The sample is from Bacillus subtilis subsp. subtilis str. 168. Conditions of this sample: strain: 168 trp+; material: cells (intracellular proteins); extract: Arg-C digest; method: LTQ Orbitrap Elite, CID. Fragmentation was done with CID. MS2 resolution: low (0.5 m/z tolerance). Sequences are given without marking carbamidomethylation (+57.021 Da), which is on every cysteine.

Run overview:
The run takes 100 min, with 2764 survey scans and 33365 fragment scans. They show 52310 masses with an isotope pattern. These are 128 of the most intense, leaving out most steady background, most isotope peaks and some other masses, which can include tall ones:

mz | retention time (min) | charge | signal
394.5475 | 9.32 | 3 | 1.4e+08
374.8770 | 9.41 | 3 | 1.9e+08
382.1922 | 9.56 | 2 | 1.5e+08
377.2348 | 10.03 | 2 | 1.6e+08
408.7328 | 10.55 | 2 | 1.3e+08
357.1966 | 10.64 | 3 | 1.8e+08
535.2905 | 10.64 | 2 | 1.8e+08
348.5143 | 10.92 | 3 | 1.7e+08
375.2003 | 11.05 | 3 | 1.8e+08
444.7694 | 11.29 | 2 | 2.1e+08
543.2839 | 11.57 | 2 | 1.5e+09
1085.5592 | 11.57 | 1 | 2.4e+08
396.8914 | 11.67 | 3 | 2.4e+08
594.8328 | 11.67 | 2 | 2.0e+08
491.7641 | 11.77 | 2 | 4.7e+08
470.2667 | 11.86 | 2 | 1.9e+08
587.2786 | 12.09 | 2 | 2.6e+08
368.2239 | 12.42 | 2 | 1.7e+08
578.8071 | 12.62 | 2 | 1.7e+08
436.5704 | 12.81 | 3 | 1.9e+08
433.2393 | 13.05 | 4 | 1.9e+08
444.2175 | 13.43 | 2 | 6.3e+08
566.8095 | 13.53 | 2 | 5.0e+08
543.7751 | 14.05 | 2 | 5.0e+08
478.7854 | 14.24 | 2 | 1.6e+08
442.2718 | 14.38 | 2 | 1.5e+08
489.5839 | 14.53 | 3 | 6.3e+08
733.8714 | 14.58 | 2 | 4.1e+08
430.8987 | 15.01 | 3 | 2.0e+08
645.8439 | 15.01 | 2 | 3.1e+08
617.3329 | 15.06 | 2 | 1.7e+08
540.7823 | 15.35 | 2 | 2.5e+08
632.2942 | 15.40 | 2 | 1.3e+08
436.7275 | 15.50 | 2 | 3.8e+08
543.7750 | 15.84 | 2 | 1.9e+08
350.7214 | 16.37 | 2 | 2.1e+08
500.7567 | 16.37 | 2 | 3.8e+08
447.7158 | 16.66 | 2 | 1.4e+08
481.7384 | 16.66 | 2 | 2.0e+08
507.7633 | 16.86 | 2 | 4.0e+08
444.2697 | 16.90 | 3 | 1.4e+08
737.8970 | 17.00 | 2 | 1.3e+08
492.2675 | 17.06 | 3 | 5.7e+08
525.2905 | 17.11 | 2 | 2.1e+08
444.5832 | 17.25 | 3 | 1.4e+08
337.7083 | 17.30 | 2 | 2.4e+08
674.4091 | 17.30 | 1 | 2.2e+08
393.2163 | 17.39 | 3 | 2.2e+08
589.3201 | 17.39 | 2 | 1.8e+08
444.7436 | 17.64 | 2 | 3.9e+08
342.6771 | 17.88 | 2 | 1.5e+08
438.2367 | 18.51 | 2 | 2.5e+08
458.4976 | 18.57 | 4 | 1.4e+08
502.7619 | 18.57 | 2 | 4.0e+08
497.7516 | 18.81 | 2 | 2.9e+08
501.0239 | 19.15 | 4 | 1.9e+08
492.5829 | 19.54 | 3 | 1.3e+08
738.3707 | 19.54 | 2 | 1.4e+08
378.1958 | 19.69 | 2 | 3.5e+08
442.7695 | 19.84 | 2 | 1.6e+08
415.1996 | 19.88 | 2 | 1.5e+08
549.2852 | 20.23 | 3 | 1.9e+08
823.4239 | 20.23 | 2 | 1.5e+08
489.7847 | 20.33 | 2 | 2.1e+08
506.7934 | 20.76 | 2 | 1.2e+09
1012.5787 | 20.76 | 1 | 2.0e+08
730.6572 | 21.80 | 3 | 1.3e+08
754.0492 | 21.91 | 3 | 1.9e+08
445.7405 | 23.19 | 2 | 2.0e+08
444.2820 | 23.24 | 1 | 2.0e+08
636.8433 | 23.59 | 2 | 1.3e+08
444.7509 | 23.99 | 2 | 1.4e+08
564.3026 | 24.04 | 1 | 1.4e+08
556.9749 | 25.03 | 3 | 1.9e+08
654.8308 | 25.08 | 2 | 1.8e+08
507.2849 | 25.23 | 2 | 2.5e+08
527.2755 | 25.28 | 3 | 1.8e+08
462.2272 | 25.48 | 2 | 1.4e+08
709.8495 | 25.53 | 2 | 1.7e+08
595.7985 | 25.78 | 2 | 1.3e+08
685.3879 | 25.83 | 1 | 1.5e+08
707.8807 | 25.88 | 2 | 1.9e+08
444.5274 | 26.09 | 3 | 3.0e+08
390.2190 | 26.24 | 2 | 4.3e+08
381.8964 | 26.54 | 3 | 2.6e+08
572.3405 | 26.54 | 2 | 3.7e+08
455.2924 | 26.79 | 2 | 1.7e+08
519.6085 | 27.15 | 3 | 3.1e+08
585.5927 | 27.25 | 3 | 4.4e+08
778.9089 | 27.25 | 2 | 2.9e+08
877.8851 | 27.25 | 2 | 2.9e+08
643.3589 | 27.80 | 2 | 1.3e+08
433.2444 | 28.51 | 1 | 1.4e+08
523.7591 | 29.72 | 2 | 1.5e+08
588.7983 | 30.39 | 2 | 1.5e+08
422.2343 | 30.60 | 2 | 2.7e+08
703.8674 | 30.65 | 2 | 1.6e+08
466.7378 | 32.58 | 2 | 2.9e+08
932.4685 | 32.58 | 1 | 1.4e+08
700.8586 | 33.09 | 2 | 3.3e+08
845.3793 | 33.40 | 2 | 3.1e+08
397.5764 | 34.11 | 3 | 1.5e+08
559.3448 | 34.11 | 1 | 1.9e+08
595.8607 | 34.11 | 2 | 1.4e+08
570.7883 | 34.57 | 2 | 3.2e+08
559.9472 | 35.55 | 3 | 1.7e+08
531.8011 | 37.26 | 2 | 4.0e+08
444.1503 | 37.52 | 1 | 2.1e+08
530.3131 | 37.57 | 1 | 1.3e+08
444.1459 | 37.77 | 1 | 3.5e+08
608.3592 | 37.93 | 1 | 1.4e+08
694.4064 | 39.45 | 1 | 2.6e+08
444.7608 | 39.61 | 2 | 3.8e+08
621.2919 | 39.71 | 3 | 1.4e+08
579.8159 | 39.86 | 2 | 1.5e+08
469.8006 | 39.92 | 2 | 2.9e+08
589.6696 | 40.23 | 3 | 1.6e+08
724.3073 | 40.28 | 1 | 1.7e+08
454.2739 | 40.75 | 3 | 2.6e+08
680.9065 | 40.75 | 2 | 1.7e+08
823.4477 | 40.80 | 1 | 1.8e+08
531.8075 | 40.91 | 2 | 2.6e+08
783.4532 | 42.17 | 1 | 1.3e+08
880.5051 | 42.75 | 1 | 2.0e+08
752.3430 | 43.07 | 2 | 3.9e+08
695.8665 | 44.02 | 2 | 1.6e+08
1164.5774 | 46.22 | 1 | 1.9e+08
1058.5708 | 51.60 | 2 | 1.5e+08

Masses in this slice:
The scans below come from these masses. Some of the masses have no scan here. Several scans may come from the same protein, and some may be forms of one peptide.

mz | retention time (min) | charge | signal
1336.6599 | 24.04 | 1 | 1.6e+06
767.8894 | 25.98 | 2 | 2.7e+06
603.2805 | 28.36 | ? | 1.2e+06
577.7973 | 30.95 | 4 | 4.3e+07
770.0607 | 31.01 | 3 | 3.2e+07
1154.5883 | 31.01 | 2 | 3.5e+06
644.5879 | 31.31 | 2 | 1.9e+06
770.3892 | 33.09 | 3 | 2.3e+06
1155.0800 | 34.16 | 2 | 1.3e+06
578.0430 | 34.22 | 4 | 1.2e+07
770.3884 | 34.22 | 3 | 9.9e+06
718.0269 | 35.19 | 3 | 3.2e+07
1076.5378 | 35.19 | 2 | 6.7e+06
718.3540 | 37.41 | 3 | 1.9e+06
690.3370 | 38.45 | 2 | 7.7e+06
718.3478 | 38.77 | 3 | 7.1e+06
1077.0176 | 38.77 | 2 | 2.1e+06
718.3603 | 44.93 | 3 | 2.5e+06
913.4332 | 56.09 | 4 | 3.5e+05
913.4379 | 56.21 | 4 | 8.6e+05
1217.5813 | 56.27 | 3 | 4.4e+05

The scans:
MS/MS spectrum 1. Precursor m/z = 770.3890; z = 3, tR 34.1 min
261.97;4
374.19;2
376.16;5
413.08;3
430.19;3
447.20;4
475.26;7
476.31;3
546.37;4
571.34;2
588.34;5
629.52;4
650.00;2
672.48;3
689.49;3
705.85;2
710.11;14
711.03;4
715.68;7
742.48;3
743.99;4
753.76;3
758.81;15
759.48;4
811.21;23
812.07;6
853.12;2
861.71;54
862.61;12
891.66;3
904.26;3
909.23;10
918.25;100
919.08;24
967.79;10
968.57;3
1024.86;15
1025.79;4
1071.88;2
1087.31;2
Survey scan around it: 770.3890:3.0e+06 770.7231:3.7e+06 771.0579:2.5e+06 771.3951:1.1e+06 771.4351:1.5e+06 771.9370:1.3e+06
Suggested sequence: FNNVLTSN[+0.9840]GAEITGTKDWGKR, probability 0.80
From: Small ribosomal subunit protein bS6 (rpsF, P21468), if the peptide is right
Assigned peaks:
b3: 376.16
b4: 475.26
b4 13C: 476.31
y4: 546.37
b5-NH3: 571.34
b5: 588.34
b6: 689.49
y13++: 710.11
y14-NH3++ or y14-H2O++: 758.81
y15++: 811.21
y16++: 861.71
y17-H2O++: 909.23
y17++: 918.25
y18++: 967.79
y19++: 1024.86

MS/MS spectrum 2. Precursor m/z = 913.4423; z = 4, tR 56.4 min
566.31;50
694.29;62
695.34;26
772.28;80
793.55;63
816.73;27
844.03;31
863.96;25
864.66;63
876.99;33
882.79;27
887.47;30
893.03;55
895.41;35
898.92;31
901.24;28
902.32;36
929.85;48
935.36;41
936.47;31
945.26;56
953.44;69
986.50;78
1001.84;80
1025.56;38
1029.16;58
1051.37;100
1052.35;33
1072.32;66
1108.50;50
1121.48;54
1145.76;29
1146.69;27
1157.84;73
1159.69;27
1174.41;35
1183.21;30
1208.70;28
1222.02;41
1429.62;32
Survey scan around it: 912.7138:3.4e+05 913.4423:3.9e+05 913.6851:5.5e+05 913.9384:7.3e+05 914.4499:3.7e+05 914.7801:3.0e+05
Suggested sequence: RLAYEINDFRDGFYQ[+0.9840]IVNVQSDAAAVQEFDR, probability 0.55; alternatively RLAYEIN[+0.9840]DFRDGFYQIVNVQSDAAAVQEFDR, probability 0.15; alternatively RLAYEINDFRDGFYQIVN[+0.9840]VQSDAAAVQEFDR, probability 0.10
Too few site-determining ions to place the modification firmly.
From: Small ribosomal subunit protein bS6 (rpsF, P21468)
Assigned peaks (best match):
y4: 566.31
y5: 694.29
y5 13C: 695.34
y6: 793.55
y15-NH3++: 816.73
y7: 864.66
b22+++: 882.79
y23+++: 893.03
y8: 935.36
y8 13C: 936.47
b16++: 1001.84
b17++: 1051.37
b28+++: 1072.32
b18++: 1108.50
y10: 1121.48
b30+++ or y30-H2O+++: 1159.69
y11: 1208.70
b20++: 1222.02
b25++: 1429.62

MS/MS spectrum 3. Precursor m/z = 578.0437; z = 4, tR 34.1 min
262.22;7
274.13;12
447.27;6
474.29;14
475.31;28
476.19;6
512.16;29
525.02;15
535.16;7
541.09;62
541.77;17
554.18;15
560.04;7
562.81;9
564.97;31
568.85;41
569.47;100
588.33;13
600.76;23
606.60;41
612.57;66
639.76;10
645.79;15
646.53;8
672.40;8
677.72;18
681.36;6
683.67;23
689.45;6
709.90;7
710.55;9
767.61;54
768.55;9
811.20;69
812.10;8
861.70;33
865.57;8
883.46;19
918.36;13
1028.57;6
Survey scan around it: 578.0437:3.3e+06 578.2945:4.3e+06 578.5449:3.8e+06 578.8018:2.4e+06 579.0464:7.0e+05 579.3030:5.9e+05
Suggested sequence: FNNVLTSN[+0.9840]GAEITGTKDWGKR, probability 0.95
From: Small ribosomal subunit protein bS6 (rpsF, P21468)
Assigned peaks:
b2: 262.22
a4: 447.27
y8++: 474.29
b4: 475.31
b4 13C: 476.19
y14+++: 512.16
y9++: 525.02
y15+++: 541.09
b5: 588.33
y17+++: 612.57
y11++: 645.79
b6-NH3 or y12-H2O++: 672.40
y12++: 681.36
y19+++: 683.67
b6: 689.45
y13++: 709.90
b14++: 710.55
y14++: 767.61
y15++: 811.20
y16++: 861.70
y17++: 918.36

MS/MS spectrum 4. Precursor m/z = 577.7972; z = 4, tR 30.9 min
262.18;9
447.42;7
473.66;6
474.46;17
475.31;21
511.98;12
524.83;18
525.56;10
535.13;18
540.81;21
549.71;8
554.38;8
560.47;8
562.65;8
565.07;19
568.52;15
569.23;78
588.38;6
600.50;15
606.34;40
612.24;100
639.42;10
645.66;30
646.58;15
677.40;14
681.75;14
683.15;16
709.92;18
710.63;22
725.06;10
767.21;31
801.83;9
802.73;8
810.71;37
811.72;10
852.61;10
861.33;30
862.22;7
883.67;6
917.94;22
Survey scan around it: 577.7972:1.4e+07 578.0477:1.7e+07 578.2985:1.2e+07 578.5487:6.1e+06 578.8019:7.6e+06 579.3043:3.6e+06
Compared with scan 3, this peptide measures about 0.99 Da lighter. Recurring here: that scan's y9++, y14++, y14+++, y15++, y15+++, y16++, y17++ and y17+++.
Suggested sequence: FNNVLTSNGAEITGTKDWGKR, probability 0.99
From: Small ribosomal subunit protein bS6 (rpsF, P21468)
Assigned peaks:
b2: 262.18
y13+++: 473.66
y8++ or b9++: 474.46
b4: 475.31
y14+++: 511.98
y9++: 524.83
y15+++: 540.81
a5: 560.47
b5: 588.38
y17+++: 612.24
y12++ or b13++: 681.75
y19+++: 683.15
y13++ or b14++: 709.92
y14++: 767.21
y15++: 810.71
y16++: 861.33
y17++: 917.94

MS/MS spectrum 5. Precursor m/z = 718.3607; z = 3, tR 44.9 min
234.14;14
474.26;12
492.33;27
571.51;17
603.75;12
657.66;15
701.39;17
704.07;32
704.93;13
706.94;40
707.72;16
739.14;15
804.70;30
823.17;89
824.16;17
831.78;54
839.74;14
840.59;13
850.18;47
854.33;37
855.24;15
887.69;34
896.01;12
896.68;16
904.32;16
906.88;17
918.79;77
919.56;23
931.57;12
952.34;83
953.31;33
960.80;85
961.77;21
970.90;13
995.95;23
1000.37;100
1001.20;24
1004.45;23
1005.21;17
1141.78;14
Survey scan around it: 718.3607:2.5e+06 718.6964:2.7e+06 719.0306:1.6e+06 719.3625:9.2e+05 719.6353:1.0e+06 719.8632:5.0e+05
Suggested sequence: [+26.0157]-KYEVMYIIRPNIDEESK, probability 0.85
From: Small ribosomal subunit protein bS6 (rpsF, P21468)
Assigned peaks:
y2: 234.14
y4-H2O: 474.26
y4: 492.33
y11++: 657.66
y12++: 739.14
y13++: 804.70
b13++: 831.78
y14++: 854.33
b14++: 896.01
y15++: 918.79
y8: 931.57
b15++: 960.80
y16++: 1000.37
b16++: 1004.45

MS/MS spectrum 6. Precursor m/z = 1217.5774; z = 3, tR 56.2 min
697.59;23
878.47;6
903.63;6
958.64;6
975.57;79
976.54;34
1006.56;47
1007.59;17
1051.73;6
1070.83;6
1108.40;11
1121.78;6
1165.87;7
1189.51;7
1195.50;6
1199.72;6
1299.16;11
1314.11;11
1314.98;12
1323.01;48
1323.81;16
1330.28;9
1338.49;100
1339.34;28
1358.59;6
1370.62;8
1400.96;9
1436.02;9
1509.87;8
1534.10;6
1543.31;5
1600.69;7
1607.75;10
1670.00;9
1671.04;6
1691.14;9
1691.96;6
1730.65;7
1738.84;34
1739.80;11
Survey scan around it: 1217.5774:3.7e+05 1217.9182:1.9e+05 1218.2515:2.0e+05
Suggested sequence: RLAYEINDFRDGFYQ[+0.9840]IVNVQSDAAAVQEFDR, probability 0.35; alternatively RLAYEIN[+0.9840]DFRDGFYQIVNVQSDAAAVQEFDR, probability 0.20; alternatively RLAYEINDFRDGFYQIVN[+0.9840]VQSDAAAVQEFDR, probability 0.20; alternatively RLAYEINDFRDGFYQIVNVQ[+0.9840]SDAAAVQEFDR, probability 0.05
Too few site-determining ions to place the modification firmly.
From: Small ribosomal subunit protein bS6 (rpsF, P21468), if the peptide is right
Assigned peaks (best match):
b11++: 697.59
b8-NH3: 958.64
b8: 975.57
b8 13C: 976.54
y9: 1006.56
y9 13C: 1007.59
b17++: 1051.73
b18++: 1108.40
y10: 1121.78
y30+++: 1165.87
b22-H2O++: 1314.11
b22++: 1323.01
y23++: 1338.49
b23++: 1358.59
y13: 1436.02
y26++: 1509.87
b27++: 1543.31
b28++: 1607.75
y29++: 1691.14
b30++: 1738.84

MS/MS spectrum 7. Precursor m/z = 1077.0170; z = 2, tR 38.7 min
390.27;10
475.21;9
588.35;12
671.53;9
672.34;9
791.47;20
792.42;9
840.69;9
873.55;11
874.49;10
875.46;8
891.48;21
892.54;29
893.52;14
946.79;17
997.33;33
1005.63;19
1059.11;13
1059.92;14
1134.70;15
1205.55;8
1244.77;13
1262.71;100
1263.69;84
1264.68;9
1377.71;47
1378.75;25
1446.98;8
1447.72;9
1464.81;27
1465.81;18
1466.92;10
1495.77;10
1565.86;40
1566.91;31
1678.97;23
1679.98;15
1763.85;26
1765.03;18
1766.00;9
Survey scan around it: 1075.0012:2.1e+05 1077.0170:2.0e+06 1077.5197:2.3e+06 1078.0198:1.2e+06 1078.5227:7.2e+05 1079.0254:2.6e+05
Suggested sequence: FNNVLTSN[+0.9840]GAEITGTKDWGK, probability 0.99
From: Small ribosomal subunit protein bS6 (rpsF, P21468)
Assigned peaks:
y3: 390.27
b4: 475.21
b5: 588.35
b6-H2O: 671.53
b6-NH3: 672.34
y7: 791.47
y7 13C: 792.42
b8-H2O: 873.55
b8: 891.48
y8: 892.54
y8 13C: 893.52
y18++: 946.79
y9: 1005.63
y10: 1134.70
y11: 1205.55
y12-H2O or b12-NH3: 1244.77
y12: 1262.71
y12 13C: 1263.69
y13: 1377.71
y13 13C: 1378.75
y14-NH3: 1447.72
y14: 1464.81
y14 13C: 1465.81
y15: 1565.86
y15 13C: 1566.91
y16: 1678.97
y16 13C: 1679.98
b17: 1763.85
b17 13C: 1765.03

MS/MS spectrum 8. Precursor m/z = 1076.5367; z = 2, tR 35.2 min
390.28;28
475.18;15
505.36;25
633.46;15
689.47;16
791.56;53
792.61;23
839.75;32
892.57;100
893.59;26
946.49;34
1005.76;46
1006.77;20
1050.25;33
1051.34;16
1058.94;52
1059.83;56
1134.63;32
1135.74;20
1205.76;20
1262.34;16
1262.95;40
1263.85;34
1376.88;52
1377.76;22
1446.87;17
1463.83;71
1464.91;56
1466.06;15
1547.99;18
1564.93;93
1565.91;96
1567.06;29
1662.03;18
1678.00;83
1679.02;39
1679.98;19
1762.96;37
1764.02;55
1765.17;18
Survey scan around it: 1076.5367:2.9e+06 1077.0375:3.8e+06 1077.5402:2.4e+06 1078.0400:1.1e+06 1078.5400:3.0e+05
Against scan 7, the neutral mass is about 0.96 Da lighter. Recurring here: that scan's b4, y3, y7, y8, y9, y10, y11 and y12.
Suggested sequence: FNNVLTSNGAEITGTKDWGK, probability 0.99
From: Small ribosomal subunit protein bS6 (rpsF, P21468)
Assigned peaks:
y3: 390.28
b4: 475.18
y4: 505.36
y5: 633.46
b6: 689.47
y7: 791.56
y7 13C: 792.61
y16++: 839.75
y8: 892.57
y8 13C: 893.59
y9: 1005.76
y9 13C: 1006.77
y10: 1134.63
y10 13C: 1135.74
y11: 1205.76
y12: 1262.95
y12 13C: 1263.85
y13: 1376.88
y13 13C: 1377.76
y14-NH3: 1446.87
y14: 1463.83
y14 13C: 1464.91
y15: 1564.93
y15 13C: 1565.91
y16: 1678.00
y16 13C: 1679.02
b17: 1762.96

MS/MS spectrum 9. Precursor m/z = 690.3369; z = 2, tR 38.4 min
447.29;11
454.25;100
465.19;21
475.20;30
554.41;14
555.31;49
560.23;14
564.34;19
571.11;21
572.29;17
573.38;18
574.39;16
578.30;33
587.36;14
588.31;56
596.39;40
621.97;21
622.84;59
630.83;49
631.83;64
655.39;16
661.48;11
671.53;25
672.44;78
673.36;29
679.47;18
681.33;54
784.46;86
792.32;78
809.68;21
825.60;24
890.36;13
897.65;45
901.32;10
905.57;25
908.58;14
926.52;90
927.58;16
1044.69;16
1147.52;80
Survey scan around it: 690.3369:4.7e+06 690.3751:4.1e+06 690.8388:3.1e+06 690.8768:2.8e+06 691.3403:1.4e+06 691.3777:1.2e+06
Compared with scan 8, the neutral mass is about 772.40 Da lighter. The peaks in common include that scan's b4. Shifted by that mass: that scan's y15 to 792.32 (y8 here), y16 to 905.57 (y9 here).
Suggested sequence: FNNVLTSNGAEIT, probability 0.80
From: Small ribosomal subunit protein bS6 (rpsF, P21468), if the peptide is right
Assigned peaks:
a4: 447.29
b4: 475.20
a5: 560.23
b5: 588.31
parent-H2O++: 681.33
y8: 792.32
b8: 890.36
y9: 905.57
b11: 1147.52

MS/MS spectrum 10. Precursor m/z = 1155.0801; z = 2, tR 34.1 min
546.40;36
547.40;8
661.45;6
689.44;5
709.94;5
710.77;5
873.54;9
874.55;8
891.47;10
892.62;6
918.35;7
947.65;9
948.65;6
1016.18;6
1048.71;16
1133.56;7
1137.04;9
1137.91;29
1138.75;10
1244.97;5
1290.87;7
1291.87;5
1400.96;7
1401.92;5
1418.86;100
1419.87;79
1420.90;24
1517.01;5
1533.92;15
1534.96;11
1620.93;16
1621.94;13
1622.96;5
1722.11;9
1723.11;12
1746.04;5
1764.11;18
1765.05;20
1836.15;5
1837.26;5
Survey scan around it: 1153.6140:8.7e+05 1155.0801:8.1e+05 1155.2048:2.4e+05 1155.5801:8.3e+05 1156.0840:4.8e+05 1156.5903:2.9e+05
Same neutral mass as scan 3, in a different charge state and at about the same time. Shared peaks include scan 3's b6, y13++ and y17++.
Suggested sequence: FNNVLTSN[+0.9840]GAEITGTKDWGKR, probability 0.99
From: Small ribosomal subunit protein bS6 (rpsF, P21468)
Assigned peaks:
y4: 546.40
y4 13C: 547.40
b6: 689.44
y13++: 709.94
b8-H2O or y7-NH3: 873.54
b8: 891.47
b8 13C: 892.62
y17++: 918.35
y8: 947.65
y9: 1048.71
y11: 1290.87
y11 13C: 1291.87
y13-H2O: 1400.96
y13: 1418.86
y14-NH3: 1517.01
y14: 1533.92
y14 13C: 1534.96
y15: 1620.93
y15 13C: 1621.94
y16: 1722.11
y16 13C: 1723.11
b17-H2O: 1746.04
b17: 1764.11
b17 13C: 1765.05

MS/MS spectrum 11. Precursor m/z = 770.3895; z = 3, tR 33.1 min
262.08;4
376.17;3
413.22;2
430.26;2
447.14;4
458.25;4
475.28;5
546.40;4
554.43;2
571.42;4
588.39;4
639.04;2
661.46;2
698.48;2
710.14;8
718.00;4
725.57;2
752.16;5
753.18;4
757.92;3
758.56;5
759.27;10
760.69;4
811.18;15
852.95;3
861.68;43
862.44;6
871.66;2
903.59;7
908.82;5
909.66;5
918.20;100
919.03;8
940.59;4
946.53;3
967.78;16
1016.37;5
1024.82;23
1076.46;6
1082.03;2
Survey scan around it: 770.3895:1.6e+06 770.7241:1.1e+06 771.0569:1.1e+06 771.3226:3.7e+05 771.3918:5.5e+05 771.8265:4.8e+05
The same neutral mass as scan 3, at another charge. Recurring here: that scan's b2, b4, b5, y13++, y15++, y16++ and y17++.
Suggested sequence: FNNVLTSN[+0.9840]GAEITGTKDWGKR, probability 0.75
From: Small ribosomal subunit protein bS6 (rpsF, P21468), if the peptide is right
Assigned peaks:
b2: 262.08
b3: 376.17
b4-NH3: 458.25
b4: 475.28
y4: 546.40
b5-NH3: 571.42
b5: 588.39
y13++: 710.14
b7-NH3 or y14-NH3++: 759.27
y15++: 811.18
y16++: 861.68
y17++: 918.20
y18++: 967.78
y19++: 1024.82

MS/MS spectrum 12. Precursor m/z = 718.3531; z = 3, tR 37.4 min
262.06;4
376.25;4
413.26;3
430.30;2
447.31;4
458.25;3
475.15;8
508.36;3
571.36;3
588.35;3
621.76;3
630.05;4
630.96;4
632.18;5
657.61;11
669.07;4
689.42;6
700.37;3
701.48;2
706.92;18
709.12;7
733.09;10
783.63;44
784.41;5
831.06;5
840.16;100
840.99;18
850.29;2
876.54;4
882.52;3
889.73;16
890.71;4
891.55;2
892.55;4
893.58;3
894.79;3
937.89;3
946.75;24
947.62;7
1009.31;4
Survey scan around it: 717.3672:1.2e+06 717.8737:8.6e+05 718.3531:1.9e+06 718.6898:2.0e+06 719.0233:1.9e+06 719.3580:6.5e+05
Same neutral mass as scan 7, at another charge. Shared peaks include scan 7's b4, b5, y8 and y18++.
Suggested sequence: FNNVLTSN[+0.9840]GAEITGTKDWGK, probability 0.55
From: Small ribosomal subunit protein bS6 (rpsF, P21468), if the peptide is right
Assigned peaks:
b2: 262.06
b3: 376.25
b4-NH3: 458.25
b4: 475.15
b5-NH3: 571.36
b5: 588.35
y14++: 733.09
y15++: 783.63
y16++: 840.16
b17++: 882.52
y17++: 889.73
y8: 892.55
y8 13C: 893.58
y18++: 946.75

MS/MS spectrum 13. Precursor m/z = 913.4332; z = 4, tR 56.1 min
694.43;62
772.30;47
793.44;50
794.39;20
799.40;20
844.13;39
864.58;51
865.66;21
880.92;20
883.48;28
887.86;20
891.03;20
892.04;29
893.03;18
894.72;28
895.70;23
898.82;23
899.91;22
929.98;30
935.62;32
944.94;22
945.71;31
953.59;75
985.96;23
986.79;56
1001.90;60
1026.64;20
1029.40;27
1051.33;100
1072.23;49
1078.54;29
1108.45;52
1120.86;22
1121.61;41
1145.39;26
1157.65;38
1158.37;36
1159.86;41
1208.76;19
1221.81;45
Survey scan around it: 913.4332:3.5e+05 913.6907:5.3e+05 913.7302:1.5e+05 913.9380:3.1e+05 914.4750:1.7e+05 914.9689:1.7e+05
Suggested sequence: RLAYEINDFRDGFYQIVNVQSDAAAVQEFDR isolated at M+1, probability 0.60; alternatively RLAYEINDFRDGFYQIVN[+0.9840]VQSDAAAVQEFDR, probability 0.10; alternatively RLAYEINDFRDGFYQIVNVQ[+0.9840]SDAAAVQEFDR, probability 0.10; alternatively RLAYEINDFRDGFYQ[+0.9840]IVNVQSDAAAVQEFDR, probability 0.05
From: Small ribosomal subunit protein bS6 (rpsF, P21468)
Assigned peaks (best match):
y5: 694.43
b19+++: 772.30
y6: 793.44
y6 13C: 794.39
b13++: 799.40
y7: 864.58
y7 13C: 865.66
y8: 935.62
y17++: 945.71
b16++: 1001.90
b17++: 1051.33
b28+++: 1072.23
b18++: 1108.45
y10: 1121.61
b19++: 1157.65
y11: 1208.76
b20++: 1221.81

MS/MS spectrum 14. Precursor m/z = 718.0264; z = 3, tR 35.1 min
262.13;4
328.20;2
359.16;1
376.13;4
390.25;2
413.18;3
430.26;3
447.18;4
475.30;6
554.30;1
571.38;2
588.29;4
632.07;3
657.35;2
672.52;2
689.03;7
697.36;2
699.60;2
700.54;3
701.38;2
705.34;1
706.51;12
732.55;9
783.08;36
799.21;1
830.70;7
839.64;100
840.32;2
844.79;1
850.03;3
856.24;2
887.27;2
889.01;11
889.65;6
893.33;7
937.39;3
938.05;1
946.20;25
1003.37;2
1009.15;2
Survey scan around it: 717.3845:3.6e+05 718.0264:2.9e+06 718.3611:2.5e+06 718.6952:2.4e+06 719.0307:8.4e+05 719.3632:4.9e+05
Compared with scan 4, the neutral mass is about 156.10 Da lighter. Recurring here: that scan's b2, b4 and b5. Shifted by that mass, divided by the ion's charge: scan 4's y14++ to 689.03 (y13++ here), y15++ to 732.55 (y14++ here), y16++ to 783.08 (y15++ here), y17++ to 839.64 (y16++ here).
Suggested sequence: FNNVLTSNGAEITGTKDWGK, probability 0.90
From: Small ribosomal subunit protein bS6 (rpsF, P21468)
Assigned peaks:
b2: 262.13
b3: 376.13
b4: 475.30
b5: 588.29
y12++: 632.07
y13++: 689.03
y14++: 732.55
y15++: 783.08
y16++: 839.64
y17++: 889.01
y18++: 946.20

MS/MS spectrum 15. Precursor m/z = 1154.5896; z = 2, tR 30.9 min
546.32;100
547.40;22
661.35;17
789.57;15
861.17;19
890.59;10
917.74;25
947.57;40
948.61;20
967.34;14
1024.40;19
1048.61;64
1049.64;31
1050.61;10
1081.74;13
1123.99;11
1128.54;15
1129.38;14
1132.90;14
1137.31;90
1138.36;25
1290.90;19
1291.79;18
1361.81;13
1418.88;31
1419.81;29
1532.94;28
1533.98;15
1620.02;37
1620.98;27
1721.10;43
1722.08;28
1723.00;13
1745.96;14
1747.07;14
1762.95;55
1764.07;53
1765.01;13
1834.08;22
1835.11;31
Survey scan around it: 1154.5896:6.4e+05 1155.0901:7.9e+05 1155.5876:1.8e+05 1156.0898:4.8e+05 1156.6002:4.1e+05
Compared with scan 10, this peptide measures about 0.98 Da lighter. The peaks in common include scan 10's y4, y9, y11 and y13.
Suggested sequence: FNNVLTSNGAEITGTKDWGKR, probability 0.99
From: Small ribosomal subunit protein bS6 (rpsF, P21468)
Assigned peaks:
y4: 546.32
y4 13C: 547.40
y5: 661.35
y6: 789.57
y16++: 861.17
b8 or y7: 890.59
y17++: 917.74
y8 or b9: 947.57
y18++: 967.34
y19++: 1024.40
y9: 1048.61
y9 13C: 1049.64
y11: 1290.90
y11 13C: 1291.79
y12 or b13: 1361.81
y13: 1418.88
y13 13C: 1419.81
y14: 1532.94
y14 13C: 1533.98
y15: 1620.02
y15 13C: 1620.98
y16: 1721.10
y16 13C: 1722.08
b17-NH3: 1745.96
b17-NH3 13C: 1747.07
b17: 1762.95
b17 13C: 1764.07
y17: 1834.08

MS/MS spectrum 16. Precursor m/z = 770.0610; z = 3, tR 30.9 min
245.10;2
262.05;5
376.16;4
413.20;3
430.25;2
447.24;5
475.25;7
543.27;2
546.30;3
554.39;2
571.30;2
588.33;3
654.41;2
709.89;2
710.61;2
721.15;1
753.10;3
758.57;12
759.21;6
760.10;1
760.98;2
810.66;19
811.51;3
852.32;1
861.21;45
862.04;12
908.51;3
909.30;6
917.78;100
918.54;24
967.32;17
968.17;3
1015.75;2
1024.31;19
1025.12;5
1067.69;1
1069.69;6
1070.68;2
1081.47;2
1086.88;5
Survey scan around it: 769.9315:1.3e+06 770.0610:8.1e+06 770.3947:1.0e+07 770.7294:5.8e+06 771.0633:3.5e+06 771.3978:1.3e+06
Same neutral mass as scan 4, in a different charge state and at about the same time. Shared peaks include that scan's b2, b4, b5, y15++, y16++ and y17++.
Suggested sequence: FNNVLTSNGAEITGTKDWGKR, probability 0.90
From: Small ribosomal subunit protein bS6 (rpsF, P21468)
Assigned peaks:
b2-NH3: 245.10
b2: 262.05
b3: 376.16
a4: 447.24
b4: 475.25
y4: 546.30
b5-NH3: 571.30
b5: 588.33
y15++: 810.66
y16++: 861.21
y17-H2O++: 908.51
y17++: 917.78
y18++: 967.32
y19++: 1024.31

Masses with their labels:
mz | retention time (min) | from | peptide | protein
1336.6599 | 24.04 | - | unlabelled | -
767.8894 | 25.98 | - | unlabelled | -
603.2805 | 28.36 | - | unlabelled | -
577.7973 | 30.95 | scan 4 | FNNVLTSNGAEITGTKDWGKR | rpsF
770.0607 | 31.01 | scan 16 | FNNVLTSNGAEITGTKDWGKR | rpsF
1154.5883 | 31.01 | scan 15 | FNNVLTSNGAEITGTKDWGKR | rpsF
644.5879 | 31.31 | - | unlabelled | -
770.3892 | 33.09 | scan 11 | FNNVLTSN[+0.9840]GAEITGTKDWGKR (uncertain) | rpsF, if the peptide is right
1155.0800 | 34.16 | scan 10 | FNNVLTSN[+0.9840]GAEITGTKDWGKR | rpsF
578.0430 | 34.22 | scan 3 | FNNVLTSN[+0.9840]GAEITGTKDWGKR | rpsF
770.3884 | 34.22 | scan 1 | FNNVLTSN[+0.9840]GAEITGTKDWGKR (uncertain) | rpsF, if the peptide is right
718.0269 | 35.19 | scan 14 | FNNVLTSNGAEITGTKDWGK | rpsF
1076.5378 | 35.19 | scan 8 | FNNVLTSNGAEITGTKDWGK | rpsF
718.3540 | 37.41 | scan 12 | FNNVLTSN[+0.9840]GAEITGTKDWGK (uncertain) | rpsF, if the peptide is right
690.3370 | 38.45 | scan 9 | FNNVLTSNGAEIT (uncertain) | rpsF, if the peptide is right
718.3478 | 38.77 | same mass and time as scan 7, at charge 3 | FNNVLTSN[+0.9840]GAEITGTKDWGK | rpsF
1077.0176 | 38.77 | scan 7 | FNNVLTSN[+0.9840]GAEITGTKDWGK | rpsF
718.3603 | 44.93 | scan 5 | [+26.0157]-KYEVMYIIRPNIDEESK | rpsF
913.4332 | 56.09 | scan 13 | RLAYEINDFRDGFYQIVNVQSDAAAVQEFDR isolated at M+1 (modification uncertain) | rpsF
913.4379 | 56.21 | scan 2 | RLAYEINDFRDGFYQ[+0.9840]IVNVQSDAAAVQEFDR (site uncertain) | rpsF
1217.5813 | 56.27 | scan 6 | RLAYEINDFRDGFYQ[+0.9840]IVNVQSDAAAVQEFDR (only a guess) | rpsF, if the peptide is right

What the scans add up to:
- Scans 2, 3, 4, 5, 7, 8, 10, 13, 14, 15 and 16: 4 peptides of Small ribosomal subunit protein bS6 (rpsF, P21468). These scans cover residues 3-19 and 26-77 of its 95 residues. Scans 1, 6, 9, 11 and 12 may belong here too.